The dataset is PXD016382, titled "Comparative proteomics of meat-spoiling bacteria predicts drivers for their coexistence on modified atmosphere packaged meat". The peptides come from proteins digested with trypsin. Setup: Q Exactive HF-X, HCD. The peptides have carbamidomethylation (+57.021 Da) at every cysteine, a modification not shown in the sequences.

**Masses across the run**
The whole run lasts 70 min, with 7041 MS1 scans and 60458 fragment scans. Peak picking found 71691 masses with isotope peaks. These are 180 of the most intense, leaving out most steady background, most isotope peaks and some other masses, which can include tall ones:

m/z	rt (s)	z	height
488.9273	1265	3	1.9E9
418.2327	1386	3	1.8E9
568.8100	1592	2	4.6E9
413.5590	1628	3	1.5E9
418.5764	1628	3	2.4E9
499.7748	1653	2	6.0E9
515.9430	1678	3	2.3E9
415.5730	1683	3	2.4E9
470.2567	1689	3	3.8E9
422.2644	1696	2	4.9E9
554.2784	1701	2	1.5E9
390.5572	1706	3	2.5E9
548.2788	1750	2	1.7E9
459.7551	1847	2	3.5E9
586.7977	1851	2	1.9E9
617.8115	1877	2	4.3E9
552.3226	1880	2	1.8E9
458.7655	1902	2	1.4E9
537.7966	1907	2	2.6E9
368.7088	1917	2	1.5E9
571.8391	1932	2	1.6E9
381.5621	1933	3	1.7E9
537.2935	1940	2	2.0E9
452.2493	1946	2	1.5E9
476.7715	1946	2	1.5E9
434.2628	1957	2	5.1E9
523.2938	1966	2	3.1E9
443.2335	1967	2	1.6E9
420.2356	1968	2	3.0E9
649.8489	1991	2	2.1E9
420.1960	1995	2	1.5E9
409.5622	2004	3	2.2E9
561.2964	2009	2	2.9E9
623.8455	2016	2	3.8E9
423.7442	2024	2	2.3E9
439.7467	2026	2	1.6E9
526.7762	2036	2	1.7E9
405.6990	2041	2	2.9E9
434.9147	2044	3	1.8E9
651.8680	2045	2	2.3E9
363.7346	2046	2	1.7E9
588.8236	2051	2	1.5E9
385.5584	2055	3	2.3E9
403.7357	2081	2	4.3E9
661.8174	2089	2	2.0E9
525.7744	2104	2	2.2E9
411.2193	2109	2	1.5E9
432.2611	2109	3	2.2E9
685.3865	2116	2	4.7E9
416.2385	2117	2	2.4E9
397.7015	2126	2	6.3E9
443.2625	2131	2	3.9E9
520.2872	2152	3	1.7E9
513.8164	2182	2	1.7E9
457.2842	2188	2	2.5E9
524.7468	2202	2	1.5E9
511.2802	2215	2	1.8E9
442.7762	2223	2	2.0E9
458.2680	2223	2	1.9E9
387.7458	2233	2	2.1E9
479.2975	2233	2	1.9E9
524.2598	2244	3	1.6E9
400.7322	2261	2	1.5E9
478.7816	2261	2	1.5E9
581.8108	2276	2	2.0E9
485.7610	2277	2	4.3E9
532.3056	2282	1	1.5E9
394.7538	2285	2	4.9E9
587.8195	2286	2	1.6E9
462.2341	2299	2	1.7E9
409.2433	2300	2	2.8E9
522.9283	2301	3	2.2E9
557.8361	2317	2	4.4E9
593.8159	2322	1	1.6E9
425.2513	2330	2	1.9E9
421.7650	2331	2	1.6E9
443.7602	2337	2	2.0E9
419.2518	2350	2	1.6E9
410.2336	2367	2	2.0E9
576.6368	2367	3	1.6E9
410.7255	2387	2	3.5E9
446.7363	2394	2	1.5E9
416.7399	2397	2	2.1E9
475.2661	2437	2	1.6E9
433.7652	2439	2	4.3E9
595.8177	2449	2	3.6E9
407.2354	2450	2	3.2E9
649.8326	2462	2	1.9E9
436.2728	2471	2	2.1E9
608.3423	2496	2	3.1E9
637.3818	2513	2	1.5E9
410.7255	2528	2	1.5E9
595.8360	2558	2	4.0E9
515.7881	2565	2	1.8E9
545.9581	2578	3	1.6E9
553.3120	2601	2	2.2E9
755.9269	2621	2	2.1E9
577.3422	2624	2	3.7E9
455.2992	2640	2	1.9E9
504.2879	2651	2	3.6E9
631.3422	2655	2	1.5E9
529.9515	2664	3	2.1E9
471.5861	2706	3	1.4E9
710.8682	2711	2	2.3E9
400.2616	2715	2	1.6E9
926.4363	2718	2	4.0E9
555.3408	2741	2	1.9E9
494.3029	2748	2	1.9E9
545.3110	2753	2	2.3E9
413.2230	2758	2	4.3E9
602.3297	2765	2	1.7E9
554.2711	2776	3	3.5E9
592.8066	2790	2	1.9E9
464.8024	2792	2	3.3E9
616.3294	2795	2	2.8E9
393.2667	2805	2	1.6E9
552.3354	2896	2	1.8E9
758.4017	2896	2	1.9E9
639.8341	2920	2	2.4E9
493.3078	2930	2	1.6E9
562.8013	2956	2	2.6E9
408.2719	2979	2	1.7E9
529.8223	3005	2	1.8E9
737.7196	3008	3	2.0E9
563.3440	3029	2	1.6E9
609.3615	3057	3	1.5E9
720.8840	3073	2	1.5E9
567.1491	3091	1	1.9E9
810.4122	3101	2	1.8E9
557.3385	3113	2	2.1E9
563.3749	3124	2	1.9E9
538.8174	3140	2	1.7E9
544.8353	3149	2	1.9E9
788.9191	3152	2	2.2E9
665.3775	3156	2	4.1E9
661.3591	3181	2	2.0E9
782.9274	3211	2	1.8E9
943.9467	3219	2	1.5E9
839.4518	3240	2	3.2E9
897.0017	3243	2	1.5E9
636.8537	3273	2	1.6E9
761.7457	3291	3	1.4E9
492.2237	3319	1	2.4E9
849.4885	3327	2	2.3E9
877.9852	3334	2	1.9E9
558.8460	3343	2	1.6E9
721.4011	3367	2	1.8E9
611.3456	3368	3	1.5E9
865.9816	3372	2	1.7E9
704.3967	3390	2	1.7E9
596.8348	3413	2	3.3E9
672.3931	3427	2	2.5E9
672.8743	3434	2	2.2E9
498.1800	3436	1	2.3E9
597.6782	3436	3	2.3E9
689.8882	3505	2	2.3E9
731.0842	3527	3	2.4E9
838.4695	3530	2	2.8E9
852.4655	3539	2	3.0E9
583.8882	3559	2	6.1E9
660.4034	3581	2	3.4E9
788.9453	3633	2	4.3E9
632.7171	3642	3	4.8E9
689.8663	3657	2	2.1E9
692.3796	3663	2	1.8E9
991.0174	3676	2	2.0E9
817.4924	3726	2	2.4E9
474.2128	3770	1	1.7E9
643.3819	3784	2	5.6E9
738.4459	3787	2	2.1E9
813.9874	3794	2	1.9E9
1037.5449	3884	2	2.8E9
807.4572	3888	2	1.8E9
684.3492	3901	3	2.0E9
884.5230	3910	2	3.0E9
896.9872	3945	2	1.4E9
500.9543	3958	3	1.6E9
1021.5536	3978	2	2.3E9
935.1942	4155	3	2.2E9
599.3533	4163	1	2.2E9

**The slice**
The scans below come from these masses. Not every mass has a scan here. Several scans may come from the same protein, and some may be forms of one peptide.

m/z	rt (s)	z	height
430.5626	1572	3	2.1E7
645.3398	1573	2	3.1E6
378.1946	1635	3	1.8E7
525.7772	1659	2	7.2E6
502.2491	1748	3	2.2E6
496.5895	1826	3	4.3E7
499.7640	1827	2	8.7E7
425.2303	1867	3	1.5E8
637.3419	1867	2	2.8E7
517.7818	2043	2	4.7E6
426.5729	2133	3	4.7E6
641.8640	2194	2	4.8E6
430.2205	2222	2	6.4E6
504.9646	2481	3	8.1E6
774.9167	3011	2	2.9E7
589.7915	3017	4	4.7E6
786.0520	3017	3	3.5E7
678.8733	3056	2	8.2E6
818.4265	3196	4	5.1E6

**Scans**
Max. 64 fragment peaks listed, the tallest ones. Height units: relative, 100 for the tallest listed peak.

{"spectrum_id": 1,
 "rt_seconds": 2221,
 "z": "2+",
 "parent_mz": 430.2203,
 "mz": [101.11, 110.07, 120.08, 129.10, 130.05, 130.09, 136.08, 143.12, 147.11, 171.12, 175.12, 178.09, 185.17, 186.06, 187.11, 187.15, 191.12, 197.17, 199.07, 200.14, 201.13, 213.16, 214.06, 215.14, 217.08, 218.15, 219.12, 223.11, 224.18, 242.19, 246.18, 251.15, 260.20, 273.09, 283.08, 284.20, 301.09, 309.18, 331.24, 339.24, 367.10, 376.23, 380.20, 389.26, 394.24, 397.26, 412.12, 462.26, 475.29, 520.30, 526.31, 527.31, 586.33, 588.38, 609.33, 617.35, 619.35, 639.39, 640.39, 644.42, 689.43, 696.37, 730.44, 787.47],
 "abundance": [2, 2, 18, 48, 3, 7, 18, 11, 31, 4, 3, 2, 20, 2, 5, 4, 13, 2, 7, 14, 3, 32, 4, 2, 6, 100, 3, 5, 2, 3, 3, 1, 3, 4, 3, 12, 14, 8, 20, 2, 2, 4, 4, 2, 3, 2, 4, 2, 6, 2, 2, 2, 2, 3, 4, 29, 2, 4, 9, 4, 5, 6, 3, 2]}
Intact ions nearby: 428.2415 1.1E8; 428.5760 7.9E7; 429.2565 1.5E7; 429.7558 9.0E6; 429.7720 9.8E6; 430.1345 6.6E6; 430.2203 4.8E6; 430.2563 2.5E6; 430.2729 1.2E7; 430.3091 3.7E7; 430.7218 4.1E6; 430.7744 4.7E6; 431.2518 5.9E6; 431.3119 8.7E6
Suggested sequence: YSFSEVK 0.98
Source protein: Nuclease SbcCD subunit D (sbcD, A0A2X0QUS5)
Peaks accounted for:
m/z 147.11: y(1)
m/z 246.18: y(2)
m/z 462.26: y(4)
m/z 609.33: y(5)
m/z 696.37: y(6)
m/z 129.10: y(1)-H2O
m/z 130.09: y(1)-NH3
m/z 223.11: a(2)
m/z 101.11: Imm-K
m/z 120.08: Imm-F
m/z 136.08: Imm-Y

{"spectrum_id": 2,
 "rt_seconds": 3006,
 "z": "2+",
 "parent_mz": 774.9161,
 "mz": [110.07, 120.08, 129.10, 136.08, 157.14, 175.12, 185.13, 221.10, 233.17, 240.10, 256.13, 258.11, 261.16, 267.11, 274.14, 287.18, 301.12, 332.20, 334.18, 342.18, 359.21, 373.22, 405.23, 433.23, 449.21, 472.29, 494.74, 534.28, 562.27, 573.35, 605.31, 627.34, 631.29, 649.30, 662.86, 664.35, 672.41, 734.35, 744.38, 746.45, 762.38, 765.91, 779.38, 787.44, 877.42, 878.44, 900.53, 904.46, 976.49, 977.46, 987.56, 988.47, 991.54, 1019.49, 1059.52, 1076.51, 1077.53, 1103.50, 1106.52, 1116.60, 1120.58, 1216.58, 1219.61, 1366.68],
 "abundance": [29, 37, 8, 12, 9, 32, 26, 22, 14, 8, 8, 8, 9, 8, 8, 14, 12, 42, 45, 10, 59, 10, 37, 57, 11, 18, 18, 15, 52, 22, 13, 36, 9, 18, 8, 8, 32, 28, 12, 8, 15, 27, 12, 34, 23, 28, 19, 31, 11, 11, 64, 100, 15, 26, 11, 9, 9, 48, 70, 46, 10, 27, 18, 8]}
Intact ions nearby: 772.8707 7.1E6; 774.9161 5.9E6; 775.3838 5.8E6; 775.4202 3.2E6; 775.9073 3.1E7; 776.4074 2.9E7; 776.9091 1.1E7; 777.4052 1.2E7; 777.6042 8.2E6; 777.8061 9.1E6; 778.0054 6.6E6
Suggested sequence: (pyro)-QLAHESIDVTLPSR 0.99
Source protein: Phenylalanine--tRNA ligase alpha subunit (pheS, A0A1D2K9T7)
Peaks accounted for:
m/z 175.12: y(1)
m/z 359.21: y(3)
m/z 472.29: y(4)
m/z 573.35: y(5)
m/z 672.41: y(6)
m/z 787.44: y(7)
m/z 900.53: y(8)
m/z 987.56: y(9)
m/z 1116.60: y(10)
m/z 627.34: y(11)++
m/z 662.86: y(12)++
m/z 433.23: b(4)
m/z 562.27: b(5)
m/z 649.30: b(6)
m/z 877.42: b(8)
m/z 976.49: b(9)
m/z 1077.53: b(10)
m/z 342.18: y(3)-NH3
m/z 631.29: b(6)-H2O
m/z 744.38: b(7)-H2O
m/z 1059.52: b(10)-H2O
m/z 405.23: a(4)
m/z 534.28: a(5)
m/z 765.91: p-H2O++
m/z 267.11: internal-HE
m/z 110.07: Imm-H
Likely also present: IAFLSDGIENTNTR, charge 2, m/z 775.90; its peaks: b(2) 185.13, b(3) 332.20, y(5) 605.31, y(6) 734.35, y(8) 904.46, y(9) 1019.49, y(10) 1106.52, y(11) 1219.61, y(12) 1366.68

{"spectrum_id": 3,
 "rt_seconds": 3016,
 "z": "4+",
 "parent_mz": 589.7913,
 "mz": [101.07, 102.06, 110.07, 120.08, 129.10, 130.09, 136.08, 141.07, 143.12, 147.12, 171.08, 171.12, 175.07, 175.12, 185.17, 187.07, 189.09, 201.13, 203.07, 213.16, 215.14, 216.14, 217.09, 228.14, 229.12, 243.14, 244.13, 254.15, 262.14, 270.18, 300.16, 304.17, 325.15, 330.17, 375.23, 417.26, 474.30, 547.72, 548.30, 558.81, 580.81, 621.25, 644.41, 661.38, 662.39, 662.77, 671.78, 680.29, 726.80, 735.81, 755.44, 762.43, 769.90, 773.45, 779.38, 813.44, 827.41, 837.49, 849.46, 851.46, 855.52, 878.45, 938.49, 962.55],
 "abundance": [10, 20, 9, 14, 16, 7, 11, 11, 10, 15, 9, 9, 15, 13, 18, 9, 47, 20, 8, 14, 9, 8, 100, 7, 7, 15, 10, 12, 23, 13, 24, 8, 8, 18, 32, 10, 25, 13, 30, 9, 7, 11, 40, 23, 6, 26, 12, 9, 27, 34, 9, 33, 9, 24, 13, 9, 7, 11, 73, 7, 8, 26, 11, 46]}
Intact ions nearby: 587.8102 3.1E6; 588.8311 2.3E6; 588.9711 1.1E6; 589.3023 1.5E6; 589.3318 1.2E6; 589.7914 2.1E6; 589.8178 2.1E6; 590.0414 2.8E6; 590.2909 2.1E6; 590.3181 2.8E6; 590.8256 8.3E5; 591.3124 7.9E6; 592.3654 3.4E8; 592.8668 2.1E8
Suggested sequence: DSDDATHSHQFTQIEGLVIDK 0.99
Source protein: Phenylalanine--tRNA ligase alpha subunit (pheS, A0A1D2K9T7)
Peaks accounted for:
m/z 147.12: y(1)
m/z 262.14: y(2)
m/z 375.23: y(3)
m/z 474.30: y(4)
m/z 644.41: y(6)
m/z 773.45: y(7)
m/z 203.07: b(2)
m/z 547.72: b(10)++
m/z 621.25: b(11)++
m/z 671.78: b(12)++
m/z 735.81: b(13)++
m/z 129.10: y(1)-H2O
m/z 130.09: y(1)-NH3
m/z 244.13: y(2)-H2O
m/z 755.44: y(7)-H2O
m/z 662.77: b(12)-H2O++
m/z 726.80: b(13)-H2O++
m/z 175.07: a(2)
m/z 270.18: internal-GLV
m/z 300.16: internal-IEG
m/z 101.07: Imm-Q
m/z 102.06: Imm-E
m/z 110.07: Imm-H
m/z 120.08: Imm-F
Likely also present: SELSTLMIER, charge 2, m/z 589.81; its peaks: y(1) 175.12, b(2) 217.09, y(2) 304.17, b(3) 330.17, y(4) 548.30, y(5) 661.38, y(6) 762.43, y(7) 849.46, y(8) 962.55

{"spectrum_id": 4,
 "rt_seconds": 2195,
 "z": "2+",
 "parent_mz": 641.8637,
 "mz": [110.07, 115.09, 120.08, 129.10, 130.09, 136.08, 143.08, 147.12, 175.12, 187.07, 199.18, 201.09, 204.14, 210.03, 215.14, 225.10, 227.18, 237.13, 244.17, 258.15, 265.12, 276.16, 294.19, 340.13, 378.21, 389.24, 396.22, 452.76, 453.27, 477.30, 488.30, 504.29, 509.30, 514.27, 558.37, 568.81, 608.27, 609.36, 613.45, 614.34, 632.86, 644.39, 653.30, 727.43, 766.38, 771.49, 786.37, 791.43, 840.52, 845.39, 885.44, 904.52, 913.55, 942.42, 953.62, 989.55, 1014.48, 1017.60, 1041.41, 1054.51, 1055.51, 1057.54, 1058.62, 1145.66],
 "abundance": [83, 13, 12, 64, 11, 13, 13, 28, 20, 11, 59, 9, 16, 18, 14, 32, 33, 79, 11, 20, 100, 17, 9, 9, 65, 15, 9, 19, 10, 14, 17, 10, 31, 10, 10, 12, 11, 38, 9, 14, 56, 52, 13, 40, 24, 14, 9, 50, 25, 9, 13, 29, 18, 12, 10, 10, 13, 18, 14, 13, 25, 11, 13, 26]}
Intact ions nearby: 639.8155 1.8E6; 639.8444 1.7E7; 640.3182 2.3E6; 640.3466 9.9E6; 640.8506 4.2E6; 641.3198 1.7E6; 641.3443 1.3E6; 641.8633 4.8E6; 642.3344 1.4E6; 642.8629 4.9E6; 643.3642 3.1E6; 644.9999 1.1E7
Suggested sequence: HSDLEALKIEK 0.99
Source protein: Phenylalanine--tRNA ligase alpha subunit (pheS, A0A1D2K9T7)
Peaks accounted for:
m/z 147.12: y(1)
m/z 276.16: y(2)
m/z 389.24: y(3)
m/z 1058.62: y(9)
m/z 1145.66: y(10)
m/z 225.10: b(2)
m/z 340.13: b(3)
m/z 653.30: b(6)
m/z 766.38: b(7)
m/z 504.29: b(9)++
m/z 568.81: b(10)++
m/z 129.10: y(1)-H2O
m/z 130.09: y(1)-NH3
m/z 258.15: y(2)-H2O
m/z 989.55: b(9)-H2O
m/z 632.86: p-H2O++
m/z 110.07: Imm-H

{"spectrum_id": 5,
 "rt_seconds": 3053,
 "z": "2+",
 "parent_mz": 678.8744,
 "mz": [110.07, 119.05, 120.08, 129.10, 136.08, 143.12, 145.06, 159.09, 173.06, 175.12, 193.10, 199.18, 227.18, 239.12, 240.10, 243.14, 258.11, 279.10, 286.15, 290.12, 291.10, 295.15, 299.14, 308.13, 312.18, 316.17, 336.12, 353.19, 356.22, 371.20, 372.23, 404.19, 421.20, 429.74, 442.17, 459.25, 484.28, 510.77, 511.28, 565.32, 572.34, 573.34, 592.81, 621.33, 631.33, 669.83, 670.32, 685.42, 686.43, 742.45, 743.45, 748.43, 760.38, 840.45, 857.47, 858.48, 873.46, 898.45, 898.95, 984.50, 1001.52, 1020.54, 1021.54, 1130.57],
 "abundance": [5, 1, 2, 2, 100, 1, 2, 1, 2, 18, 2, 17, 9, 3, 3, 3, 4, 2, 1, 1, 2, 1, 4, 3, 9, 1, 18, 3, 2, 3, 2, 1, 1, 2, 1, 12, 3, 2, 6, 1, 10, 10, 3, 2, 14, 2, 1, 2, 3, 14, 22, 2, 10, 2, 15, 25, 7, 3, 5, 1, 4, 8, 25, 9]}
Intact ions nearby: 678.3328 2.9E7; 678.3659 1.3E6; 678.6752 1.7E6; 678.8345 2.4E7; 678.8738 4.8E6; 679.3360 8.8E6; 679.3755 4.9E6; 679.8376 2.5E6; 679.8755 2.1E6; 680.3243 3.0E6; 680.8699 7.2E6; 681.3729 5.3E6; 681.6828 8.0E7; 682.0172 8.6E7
Suggested sequence: IIEQIEPLMDR 0.99
Source protein: Nuclease SbcCD subunit D (sbcD, A0A2X0QUS5)
Peaks accounted for:
m/z 175.12: y(1)
m/z 631.33: y(5)
m/z 316.17: y(5)++
m/z 760.38: y(6)
m/z 873.46: y(7)
m/z 1001.52: y(8)
m/z 1130.57: y(9)
m/z 227.18: b(2)
m/z 356.22: b(3)
m/z 484.28: b(4)
m/z 984.50: y(8)-NH3
m/z 199.18: a(2)
m/z 353.19: internal-IEQ-H2O
m/z 371.20: internal-IEQ

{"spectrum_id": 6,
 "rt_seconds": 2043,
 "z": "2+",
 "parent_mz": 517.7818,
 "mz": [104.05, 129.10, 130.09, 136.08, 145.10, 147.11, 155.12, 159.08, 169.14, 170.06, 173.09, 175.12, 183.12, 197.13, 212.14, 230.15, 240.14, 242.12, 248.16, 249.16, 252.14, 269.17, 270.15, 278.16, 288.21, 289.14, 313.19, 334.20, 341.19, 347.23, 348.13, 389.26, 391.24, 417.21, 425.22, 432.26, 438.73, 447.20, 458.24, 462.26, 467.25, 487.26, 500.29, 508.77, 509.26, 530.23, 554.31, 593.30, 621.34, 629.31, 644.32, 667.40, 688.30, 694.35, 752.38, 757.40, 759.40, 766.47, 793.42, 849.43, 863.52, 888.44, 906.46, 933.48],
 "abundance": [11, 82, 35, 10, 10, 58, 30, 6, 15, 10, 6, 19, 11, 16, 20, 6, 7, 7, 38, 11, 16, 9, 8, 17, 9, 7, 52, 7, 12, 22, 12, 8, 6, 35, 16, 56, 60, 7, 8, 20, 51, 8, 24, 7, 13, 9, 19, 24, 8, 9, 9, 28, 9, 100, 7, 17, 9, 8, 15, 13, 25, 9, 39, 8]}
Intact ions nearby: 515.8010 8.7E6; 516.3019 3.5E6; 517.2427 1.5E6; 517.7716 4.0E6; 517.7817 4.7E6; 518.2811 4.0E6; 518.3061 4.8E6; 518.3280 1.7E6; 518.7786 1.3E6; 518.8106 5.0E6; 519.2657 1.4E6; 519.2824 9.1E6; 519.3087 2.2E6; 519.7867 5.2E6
Suggested sequence: KGPMTEIMK 0.99
Source protein: Phenylalanine--tRNA ligase alpha subunit (pheS, A0A1D2K9T7)
Peaks accounted for:
m/z 147.11: y(1)
m/z 278.16: y(2)
m/z 391.24: y(3)
m/z 621.34: y(5)
m/z 752.38: y(6)
m/z 849.43: y(7)
m/z 425.22: y(7)++
m/z 906.46: y(8)
m/z 644.32: b(6)
m/z 757.40: b(7)
m/z 888.44: b(8)
m/z 129.10: y(1)-H2O
m/z 130.09: y(1)-NH3
m/z 509.26: p-NH3++
m/z 104.05: Imm-M
Likely also present: ATPVIHELR, charge 2, m/z 518.31; its peaks: b(2) 173.09, y(1) 175.12, b(3) 270.15, y(2) 288.21, y(4) 554.31, y(5) 667.40, y(6) 766.47, y(7) 863.52

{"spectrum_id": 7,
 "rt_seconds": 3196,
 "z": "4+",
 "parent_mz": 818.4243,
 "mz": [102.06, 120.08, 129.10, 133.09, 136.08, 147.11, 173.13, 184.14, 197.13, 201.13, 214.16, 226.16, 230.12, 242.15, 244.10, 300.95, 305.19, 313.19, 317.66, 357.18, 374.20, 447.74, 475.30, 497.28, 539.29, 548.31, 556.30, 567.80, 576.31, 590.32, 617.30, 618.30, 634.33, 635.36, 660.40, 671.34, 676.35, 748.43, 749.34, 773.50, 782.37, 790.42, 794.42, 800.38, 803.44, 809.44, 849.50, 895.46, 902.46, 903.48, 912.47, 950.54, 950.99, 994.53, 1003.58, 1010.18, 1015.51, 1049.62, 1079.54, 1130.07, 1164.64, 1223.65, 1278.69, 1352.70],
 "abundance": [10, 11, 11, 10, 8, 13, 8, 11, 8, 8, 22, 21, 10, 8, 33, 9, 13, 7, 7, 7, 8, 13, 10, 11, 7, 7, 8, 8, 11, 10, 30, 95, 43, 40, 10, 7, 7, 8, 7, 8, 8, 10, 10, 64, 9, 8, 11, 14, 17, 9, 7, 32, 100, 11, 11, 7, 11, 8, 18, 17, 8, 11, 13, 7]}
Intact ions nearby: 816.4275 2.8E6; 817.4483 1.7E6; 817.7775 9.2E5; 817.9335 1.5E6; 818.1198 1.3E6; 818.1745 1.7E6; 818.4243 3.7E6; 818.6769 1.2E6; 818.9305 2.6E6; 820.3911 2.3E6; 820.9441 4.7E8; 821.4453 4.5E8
Suggested sequence: QIAMAHLFVTGAEPSESERPLAMGGVDAVSAK isolated at M+1 0.90
Source protein: Nuclease SbcCD subunit D (sbcD, A0A2X0QUS5)
Peaks accounted for:
m/z 147.11: y(1)
m/z 305.19: y(3)
m/z 475.30: y(5)
m/z 590.32: y(6)
m/z 803.44: y(9)
m/z 794.42: y(16)++
m/z 902.46: y(18)++
m/z 950.99: y(19)++
m/z 634.33: y(19)+++
m/z 1015.51: y(20)++
m/z 1079.54: y(22)++
m/z 1130.07: y(23)++
m/z 1010.18: y(30)+++
m/z 242.15: b(2)
m/z 313.19: b(3)
m/z 129.10: y(1)-H2O
m/z 201.13: y(2)-NH3
m/z 317.66: b(6)-H2O++
m/z 374.20: b(7)-H2O++
m/z 895.46: b(8)-NH3
m/z 447.74: b(8)-H2O++
m/z 994.53: b(9)-NH3
m/z 497.28: b(9)-H2O++
m/z 576.31: b(11)-H2O++
m/z 1223.65: b(12)-NH3
m/z 676.35: b(13)-H2O++
m/z 214.16: a(2)
m/z 230.12: internal-TGA
m/z 102.06: Imm-E
m/z 120.08: Imm-F

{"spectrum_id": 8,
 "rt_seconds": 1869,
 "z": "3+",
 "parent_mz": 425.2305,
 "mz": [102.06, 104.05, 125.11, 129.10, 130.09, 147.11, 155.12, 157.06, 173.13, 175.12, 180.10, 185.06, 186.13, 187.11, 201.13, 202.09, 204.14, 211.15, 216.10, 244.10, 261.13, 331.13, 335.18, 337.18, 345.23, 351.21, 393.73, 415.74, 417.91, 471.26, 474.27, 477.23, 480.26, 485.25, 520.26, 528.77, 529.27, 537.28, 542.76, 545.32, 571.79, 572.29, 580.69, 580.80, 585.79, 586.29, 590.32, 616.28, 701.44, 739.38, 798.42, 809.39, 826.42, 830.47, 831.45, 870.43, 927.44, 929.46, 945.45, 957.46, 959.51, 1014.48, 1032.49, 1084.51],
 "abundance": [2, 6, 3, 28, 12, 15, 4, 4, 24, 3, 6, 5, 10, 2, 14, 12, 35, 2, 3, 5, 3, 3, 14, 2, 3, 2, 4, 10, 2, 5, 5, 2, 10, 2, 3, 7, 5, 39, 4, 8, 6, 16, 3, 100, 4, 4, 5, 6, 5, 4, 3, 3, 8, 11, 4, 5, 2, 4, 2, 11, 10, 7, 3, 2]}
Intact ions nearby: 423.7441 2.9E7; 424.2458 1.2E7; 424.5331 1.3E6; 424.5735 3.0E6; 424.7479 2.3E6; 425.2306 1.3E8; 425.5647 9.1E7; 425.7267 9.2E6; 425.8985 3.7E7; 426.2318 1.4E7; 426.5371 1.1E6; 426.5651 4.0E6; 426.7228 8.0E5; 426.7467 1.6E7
Suggested sequence: LSNEERPLMGK 0.99
Source protein: Phenylalanine--tRNA ligase alpha subunit (pheS, A0A1D2K9T7)
Peaks accounted for:
m/z 147.11: y(1)
m/z 204.14: y(2)
m/z 335.18: y(3)
m/z 545.32: y(5)
m/z 351.21: y(6)++
m/z 830.47: y(7)
m/z 415.74: y(7)++
m/z 959.51: y(8)
m/z 480.26: y(8)++
m/z 537.28: y(9)++
m/z 580.80: y(10)++
m/z 201.13: b(2)
m/z 826.42: b(7)
m/z 129.10: y(1)-H2O
m/z 130.09: y(1)-NH3
m/z 186.13: y(2)-H2O
m/z 187.11: y(2)-NH3
m/z 471.26: y(8)-H2O++
m/z 528.77: y(9)-NH3++
m/z 571.79: y(10)-H2O++
m/z 572.29: y(10)-NH3++
m/z 809.39: b(7)-NH3
m/z 173.13: a(2)
m/z 798.42: a(7)
m/z 202.09: internal-SN
m/z 211.15: internal-PL
m/z 216.10: internal-NE-CO
m/z 244.10: internal-NE
m/z 331.13: internal-SNE
m/z 102.06: Imm-E
m/z 104.05: Imm-M

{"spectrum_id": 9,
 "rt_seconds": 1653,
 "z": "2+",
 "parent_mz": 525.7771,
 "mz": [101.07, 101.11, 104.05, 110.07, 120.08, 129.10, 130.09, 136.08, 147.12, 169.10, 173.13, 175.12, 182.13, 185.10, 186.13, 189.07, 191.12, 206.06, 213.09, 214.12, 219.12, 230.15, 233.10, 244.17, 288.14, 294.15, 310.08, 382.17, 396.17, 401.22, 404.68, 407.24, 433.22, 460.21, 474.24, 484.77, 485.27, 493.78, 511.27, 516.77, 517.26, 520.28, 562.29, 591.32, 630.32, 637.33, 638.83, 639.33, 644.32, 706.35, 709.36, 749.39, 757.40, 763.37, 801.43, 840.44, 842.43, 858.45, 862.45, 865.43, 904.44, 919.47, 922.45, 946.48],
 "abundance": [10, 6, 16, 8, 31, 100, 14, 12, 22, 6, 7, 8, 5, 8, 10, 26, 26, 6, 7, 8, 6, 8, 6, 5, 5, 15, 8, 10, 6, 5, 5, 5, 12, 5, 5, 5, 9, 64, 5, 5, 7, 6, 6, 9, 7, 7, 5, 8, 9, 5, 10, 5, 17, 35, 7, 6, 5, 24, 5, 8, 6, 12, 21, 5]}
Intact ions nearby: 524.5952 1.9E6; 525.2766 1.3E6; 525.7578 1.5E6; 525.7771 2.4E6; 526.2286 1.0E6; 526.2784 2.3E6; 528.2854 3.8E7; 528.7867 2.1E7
Against scan 6, this peptide measures about 15.99 Da heavier. Recurring here: scan 6's b(6), b(7) and y(1). Shifted by that mass: that scan's b(8) to 904.44, y(2) to 294.15, y(3) to 407.24, y(5) to 637.33, y(7) to 865.43.
Suggested sequence: KGPMTEIM(ox)K 0.99
Source protein: Phenylalanine--tRNA ligase alpha subunit (pheS, A0A1D2K9T7)
Peaks accounted for:
m/z 147.12: y(1)
m/z 294.15: y(2)
m/z 407.24: y(3)
m/z 637.33: y(5)
m/z 865.43: y(7)
m/z 433.22: y(7)++
m/z 922.45: y(8)
m/z 186.13: b(2)
m/z 644.32: b(6)
m/z 757.40: b(7)
m/z 904.44: b(8)
m/z 129.10: y(1)-H2O
m/z 130.09: y(1)-NH3
m/z 230.15: y(2)-CH4SO
m/z 801.43: y(7)-CH4SO
m/z 401.22: y(7)-CH4SO++
m/z 858.45: y(8)-CH4SO
m/z 169.10: b(2)-NH3
m/z 840.44: b(8)-CH4SO
m/z 101.11: a(1)
m/z 493.78: p-CH4SO++
m/z 516.77: p-H2O++
m/z 517.26: p-NH3++
m/z 104.05: Imm-M

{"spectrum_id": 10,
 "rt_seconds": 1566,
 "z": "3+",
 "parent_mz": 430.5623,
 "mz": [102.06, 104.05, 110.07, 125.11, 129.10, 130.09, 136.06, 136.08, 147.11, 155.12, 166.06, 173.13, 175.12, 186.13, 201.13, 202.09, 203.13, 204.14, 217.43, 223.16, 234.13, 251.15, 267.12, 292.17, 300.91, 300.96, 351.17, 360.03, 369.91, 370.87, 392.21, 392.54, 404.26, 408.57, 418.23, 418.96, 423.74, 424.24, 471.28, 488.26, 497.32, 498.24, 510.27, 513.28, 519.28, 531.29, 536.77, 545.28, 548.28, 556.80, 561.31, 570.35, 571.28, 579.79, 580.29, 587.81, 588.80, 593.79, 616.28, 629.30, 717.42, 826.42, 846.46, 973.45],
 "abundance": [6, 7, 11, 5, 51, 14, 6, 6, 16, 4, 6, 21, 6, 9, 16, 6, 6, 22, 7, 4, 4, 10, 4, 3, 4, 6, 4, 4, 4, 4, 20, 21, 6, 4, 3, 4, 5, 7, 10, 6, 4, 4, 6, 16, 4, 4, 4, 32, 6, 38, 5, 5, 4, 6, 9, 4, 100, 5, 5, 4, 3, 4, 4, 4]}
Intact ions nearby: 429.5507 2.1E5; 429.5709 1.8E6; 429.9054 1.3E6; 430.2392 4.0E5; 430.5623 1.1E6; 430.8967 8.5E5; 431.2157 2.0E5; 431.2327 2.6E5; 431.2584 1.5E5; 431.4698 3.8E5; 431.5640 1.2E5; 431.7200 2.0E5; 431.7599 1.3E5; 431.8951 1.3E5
Relative to scan 8, the neutral mass is about 16.00 Da heavier. The peaks in common include that scan's b(2), b(7), y(1) and y(2). Moved by the same mass, divided by the ion's charge: scan 8's y(3) to 351.17, y(7) to 846.46, y(7)++ to 423.74, y(8)++ to 488.26, y(9)++ to 545.28.
Suggested sequence: LSNEERPLM(ox)GK 0.99
Source protein: Phenylalanine--tRNA ligase alpha subunit (pheS, A0A1D2K9T7)
Peaks accounted for:
m/z 147.11: y(1)
m/z 204.14: y(2)
m/z 351.17: y(3)
m/z 717.42: y(6)
m/z 846.46: y(7)
m/z 423.74: y(7)++
m/z 488.26: y(8)++
m/z 545.28: y(9)++
m/z 588.80: y(10)++
m/z 201.13: b(2)
m/z 826.42: b(7)
m/z 129.10: y(1)-H2O
m/z 130.09: y(1)-NH3
m/z 186.13: y(2)-H2O
m/z 497.32: y(5)-CH4SO
m/z 513.28: y(9)-CH4SO++
m/z 536.77: y(9)-NH3++
m/z 556.80: y(10)-CH4SO++
m/z 579.79: y(10)-H2O++
m/z 580.29: y(10)-NH3++
m/z 173.13: a(2)
m/z 202.09: internal-SN
m/z 102.06: Imm-E
m/z 104.05: Imm-M

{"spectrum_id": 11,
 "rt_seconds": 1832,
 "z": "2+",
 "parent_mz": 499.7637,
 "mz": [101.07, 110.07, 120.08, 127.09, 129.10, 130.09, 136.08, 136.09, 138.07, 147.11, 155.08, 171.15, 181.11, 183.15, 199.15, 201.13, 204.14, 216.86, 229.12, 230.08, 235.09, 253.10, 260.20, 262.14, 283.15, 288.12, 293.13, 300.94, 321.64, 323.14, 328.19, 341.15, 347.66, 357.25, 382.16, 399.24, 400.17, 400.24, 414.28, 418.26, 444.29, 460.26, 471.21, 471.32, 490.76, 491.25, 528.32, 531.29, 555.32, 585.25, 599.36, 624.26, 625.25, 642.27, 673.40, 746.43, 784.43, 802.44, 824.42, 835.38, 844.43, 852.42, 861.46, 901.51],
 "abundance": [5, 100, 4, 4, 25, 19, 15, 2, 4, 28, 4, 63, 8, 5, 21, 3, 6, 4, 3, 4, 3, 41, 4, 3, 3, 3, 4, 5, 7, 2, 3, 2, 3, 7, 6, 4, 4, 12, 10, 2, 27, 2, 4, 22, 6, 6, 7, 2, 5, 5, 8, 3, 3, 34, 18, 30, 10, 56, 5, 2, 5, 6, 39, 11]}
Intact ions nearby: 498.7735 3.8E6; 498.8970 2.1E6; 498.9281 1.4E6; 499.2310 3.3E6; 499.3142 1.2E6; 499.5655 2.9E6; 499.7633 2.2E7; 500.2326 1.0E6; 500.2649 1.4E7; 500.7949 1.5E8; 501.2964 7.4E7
Suggested sequence: HDFANGPIK 0.99
Source protein: Phenylalanine--tRNA ligase alpha subunit (pheS, A0A1D2K9T7)
Peaks accounted for:
m/z 147.11: y(1)
m/z 260.20: y(2)
m/z 357.25: y(3)
m/z 414.28: y(4)
m/z 528.32: y(5)
m/z 599.36: y(6)
m/z 746.43: y(7)
m/z 861.46: y(8)
m/z 253.10: b(2)
m/z 400.17: b(3)
m/z 471.21: b(4)
m/z 585.25: b(5)
m/z 293.13: b(5)++
m/z 642.27: b(6)
m/z 321.64: b(6)++
m/z 852.42: b(8)
m/z 129.10: y(1)-H2O
m/z 130.09: y(1)-NH3
m/z 844.43: y(8)-NH3
m/z 235.09: b(2)-H2O
m/z 382.16: b(3)-H2O
m/z 624.26: b(6)-H2O
m/z 625.25: b(6)-NH3
m/z 835.38: b(8)-NH3
m/z 824.42: a(8)
m/z 490.76: p-H2O++
m/z 491.25: p-NH3++
m/z 127.09: internal-GP-CO
m/z 155.08: internal-GP
m/z 110.07: Imm-H
m/z 120.08: Imm-F

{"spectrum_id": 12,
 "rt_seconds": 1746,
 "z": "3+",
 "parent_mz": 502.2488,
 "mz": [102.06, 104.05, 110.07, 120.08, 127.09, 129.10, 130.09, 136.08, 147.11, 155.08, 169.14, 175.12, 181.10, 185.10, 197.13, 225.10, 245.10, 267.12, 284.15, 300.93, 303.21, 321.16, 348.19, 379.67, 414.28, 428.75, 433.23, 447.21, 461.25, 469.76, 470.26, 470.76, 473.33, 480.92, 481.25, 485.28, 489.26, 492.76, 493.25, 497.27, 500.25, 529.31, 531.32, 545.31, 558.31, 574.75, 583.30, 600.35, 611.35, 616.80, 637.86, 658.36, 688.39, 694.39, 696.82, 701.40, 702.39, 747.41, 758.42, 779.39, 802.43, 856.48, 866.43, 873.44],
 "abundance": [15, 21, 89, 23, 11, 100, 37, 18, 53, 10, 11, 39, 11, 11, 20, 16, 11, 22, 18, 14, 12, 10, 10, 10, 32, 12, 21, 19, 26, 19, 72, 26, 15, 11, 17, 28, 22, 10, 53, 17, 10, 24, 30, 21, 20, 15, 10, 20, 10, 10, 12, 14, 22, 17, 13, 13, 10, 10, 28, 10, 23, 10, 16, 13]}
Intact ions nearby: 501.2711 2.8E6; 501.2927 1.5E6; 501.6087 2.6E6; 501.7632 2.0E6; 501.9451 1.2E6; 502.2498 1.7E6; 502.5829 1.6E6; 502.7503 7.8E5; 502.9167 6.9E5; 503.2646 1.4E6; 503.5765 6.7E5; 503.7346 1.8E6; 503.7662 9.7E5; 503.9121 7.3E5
Against scan 11, this peptide measures about 506.21 Da heavier. Shared peaks include that scan's y(1) and y(4). Shifted by that mass, divided by the ion's charge: scan 11's b(6)++ to 574.75 (b(10)++ here).
Suggested sequence: TM(ox)EKHDFAN(deam)GPIK 0.98
Source protein: Phenylalanine--tRNA ligase alpha subunit (pheS, A0A1D2K9T7)
Peaks accounted for:
m/z 147.11: y(1)
m/z 414.28: y(4)
m/z 529.31: y(5)
m/z 600.35: y(6)
m/z 747.41: y(7)
m/z 500.25: y(9)++
m/z 379.67: b(6)++
m/z 574.75: b(10)++
m/z 129.10: y(1)-H2O
m/z 130.09: y(1)-NH3
m/z 185.10: b(2)-CH4SO
m/z 480.92: p-CH4SO+++
m/z 102.06: Imm-E
m/z 104.05: Imm-M
m/z 110.07: Imm-H
m/z 120.08: Imm-F
m/z 481.25: p-CH4SO+++ iso1

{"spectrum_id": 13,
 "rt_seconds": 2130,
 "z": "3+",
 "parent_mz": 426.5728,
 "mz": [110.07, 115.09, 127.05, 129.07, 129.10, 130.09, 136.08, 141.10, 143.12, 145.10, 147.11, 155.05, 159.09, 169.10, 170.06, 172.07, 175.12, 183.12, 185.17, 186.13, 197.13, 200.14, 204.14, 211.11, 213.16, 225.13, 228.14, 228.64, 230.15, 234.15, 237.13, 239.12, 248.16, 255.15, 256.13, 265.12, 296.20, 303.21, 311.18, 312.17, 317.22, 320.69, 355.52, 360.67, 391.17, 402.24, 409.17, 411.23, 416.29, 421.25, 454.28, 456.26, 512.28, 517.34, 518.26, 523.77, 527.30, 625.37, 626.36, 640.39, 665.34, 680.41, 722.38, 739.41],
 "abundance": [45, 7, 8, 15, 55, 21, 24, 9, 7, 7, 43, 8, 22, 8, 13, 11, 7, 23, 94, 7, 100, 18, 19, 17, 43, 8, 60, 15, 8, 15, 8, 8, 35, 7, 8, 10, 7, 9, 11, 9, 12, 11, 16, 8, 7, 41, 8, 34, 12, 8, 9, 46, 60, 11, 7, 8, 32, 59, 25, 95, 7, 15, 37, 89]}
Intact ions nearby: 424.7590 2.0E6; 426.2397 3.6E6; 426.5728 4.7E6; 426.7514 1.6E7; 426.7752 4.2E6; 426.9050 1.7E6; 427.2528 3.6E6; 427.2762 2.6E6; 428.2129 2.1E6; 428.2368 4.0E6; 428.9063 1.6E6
Suggested sequence: IVHTADWHLGK isolated at M+1 0.90
Source protein: Nuclease SbcCD subunit D (sbcD, A0A2X0QUS5)
Peaks accounted for:
m/z 147.11: y(1)
m/z 204.14: y(2)
m/z 317.22: y(3)
m/z 454.28: y(4)
m/z 320.69: y(5)++
m/z 355.52: y(9)+++
m/z 213.16: b(2)
m/z 129.10: y(1)-H2O
m/z 130.09: y(1)-NH3
m/z 186.13: y(2)-H2O
m/z 312.17: y(5)-NH3++
m/z 523.77: y(9)-H2O++
m/z 185.17: a(2)
m/z 110.07: Imm-H
m/z 159.09: Imm-W

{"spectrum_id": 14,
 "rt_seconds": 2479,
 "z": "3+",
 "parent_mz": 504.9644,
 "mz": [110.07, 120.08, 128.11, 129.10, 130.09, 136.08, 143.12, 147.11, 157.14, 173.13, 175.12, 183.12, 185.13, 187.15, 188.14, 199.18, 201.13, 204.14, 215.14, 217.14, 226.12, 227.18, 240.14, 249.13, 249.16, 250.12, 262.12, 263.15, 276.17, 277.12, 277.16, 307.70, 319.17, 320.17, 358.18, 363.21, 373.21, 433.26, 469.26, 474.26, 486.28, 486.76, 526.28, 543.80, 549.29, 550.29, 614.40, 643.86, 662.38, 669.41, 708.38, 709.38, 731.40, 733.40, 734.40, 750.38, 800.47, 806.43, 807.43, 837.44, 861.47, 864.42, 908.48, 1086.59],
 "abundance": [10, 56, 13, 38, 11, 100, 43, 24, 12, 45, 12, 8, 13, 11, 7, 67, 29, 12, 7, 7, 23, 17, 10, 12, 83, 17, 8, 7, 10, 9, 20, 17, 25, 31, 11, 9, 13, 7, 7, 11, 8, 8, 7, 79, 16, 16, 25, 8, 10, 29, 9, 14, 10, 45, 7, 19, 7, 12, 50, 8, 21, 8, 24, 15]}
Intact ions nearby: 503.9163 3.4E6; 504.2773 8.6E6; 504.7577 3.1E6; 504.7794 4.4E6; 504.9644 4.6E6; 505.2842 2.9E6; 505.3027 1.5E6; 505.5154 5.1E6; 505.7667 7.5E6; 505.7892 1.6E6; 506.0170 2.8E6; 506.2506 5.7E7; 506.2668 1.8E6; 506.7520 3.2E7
Suggested sequence: IITVPQKGELQMR 0.90
Source protein: Nuclease SbcCD subunit D (sbcD, A0A2X0QUS5)
Peaks accounted for:
m/z 175.12: y(1)
m/z 861.47: y(7)
m/z 1086.59: y(9)
m/z 543.80: y(9)++
m/z 643.86: y(11)++
m/z 227.18: b(2)
m/z 358.18: y(6)-H2O++
m/z 486.76: y(8)-NH3++
m/z 199.18: a(2)

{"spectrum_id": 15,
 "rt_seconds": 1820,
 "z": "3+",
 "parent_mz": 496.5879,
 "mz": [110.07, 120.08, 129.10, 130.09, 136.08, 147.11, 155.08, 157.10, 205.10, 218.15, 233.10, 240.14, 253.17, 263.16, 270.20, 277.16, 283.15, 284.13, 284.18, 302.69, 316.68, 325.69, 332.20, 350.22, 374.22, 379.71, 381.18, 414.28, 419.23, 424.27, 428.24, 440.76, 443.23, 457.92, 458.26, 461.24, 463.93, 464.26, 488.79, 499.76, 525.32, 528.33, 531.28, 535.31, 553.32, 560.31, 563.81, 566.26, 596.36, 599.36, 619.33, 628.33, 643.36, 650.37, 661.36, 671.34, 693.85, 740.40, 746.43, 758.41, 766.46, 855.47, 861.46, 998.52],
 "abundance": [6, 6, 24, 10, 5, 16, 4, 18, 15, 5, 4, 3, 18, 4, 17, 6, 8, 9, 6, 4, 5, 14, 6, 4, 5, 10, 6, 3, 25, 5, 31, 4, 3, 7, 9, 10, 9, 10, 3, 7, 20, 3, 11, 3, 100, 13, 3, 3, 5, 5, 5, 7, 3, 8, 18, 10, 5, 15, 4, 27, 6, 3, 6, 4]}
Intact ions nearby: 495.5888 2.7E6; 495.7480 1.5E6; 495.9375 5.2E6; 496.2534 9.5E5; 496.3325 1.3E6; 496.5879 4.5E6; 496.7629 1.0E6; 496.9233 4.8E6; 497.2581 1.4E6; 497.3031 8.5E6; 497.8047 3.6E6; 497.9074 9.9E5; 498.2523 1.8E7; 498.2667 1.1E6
Relative to scan 11, this peptide measures about 489.23 Da heavier. The peaks in common include scan 11's y(1), y(4), y(6), y(7) and y(8). Moved by the same mass, divided by the ion's charge: scan 11's b(6)++ to 566.26 (b(10)++ here).
Suggested sequence: TMEKHDFANGPIK 0.99
Source protein: Phenylalanine--tRNA ligase alpha subunit (pheS, A0A1D2K9T7)
Peaks accounted for:
m/z 147.11: y(1)
m/z 414.28: y(4)
m/z 599.36: y(6)
m/z 746.43: y(7)
m/z 861.46: y(8)
m/z 998.52: y(9)
m/z 499.76: y(9)++
m/z 563.81: y(10)++
m/z 628.33: y(11)++
m/z 693.85: y(12)++
m/z 233.10: b(2)
m/z 566.26: b(10)++
m/z 129.10: y(1)-H2O
m/z 130.09: y(1)-NH3
m/z 619.33: y(11)-H2O++
m/z 205.10: a(2)
m/z 110.07: Imm-H
m/z 120.08: Imm-F

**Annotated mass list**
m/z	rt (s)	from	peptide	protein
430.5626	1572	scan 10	LSNEERPLM(ox)GK	pheS
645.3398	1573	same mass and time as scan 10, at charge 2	LSNEERPLM(ox)GK	pheS
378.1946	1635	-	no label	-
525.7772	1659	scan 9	KGPMTEIM(ox)K	pheS
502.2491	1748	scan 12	TM(ox)EKHDFAN(deam)GPIK	pheS
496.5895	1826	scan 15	TMEKHDFANGPIK	pheS
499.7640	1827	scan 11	HDFANGPIK	pheS
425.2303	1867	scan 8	LSNEERPLMGK	pheS
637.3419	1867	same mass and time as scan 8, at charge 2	LSNEERPLMGK	pheS
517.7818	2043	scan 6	KGPMTEIMK	pheS
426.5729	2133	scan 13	IVHTADWHLGK isolated at M+1	sbcD
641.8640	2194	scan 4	HSDLEALKIEK	pheS
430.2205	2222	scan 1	YSFSEVK	sbcD
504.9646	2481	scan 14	IITVPQKGELQMR	sbcD
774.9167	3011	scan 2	(pyro)-QLAHESIDVTLPSR	pheS
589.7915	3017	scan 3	DSDDATHSHQFTQIEGLVIDK	pheS
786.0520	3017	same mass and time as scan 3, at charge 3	DSDDATHSHQFTQIEGLVIDK	pheS
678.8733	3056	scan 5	IIEQIEPLMDR	sbcD
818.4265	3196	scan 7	QIAMAHLFVTGAEPSESERPLAMGGVDAVSAK isolated at M+1	sbcD

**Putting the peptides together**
- Scans 1, 5, 7, 13 and 14: 5 peptides of Nuclease SbcCD subunit D (sbcD, A0A2X0QUS5). These scans cover residues 3-13, 153-163, 167-198, 239-245 and 252-264 of its 383 residues.
- Scans 2, 3, 4, 6, 8, 9, 10, 11, 12 and 15: 7 peptides of Phenylalanine--tRNA ligase alpha subunit (pheS, A0A1D2K9T7). These scans cover residues 37-45, 50-60, 77-101, 179-191 and 202-222 of its 347 residues.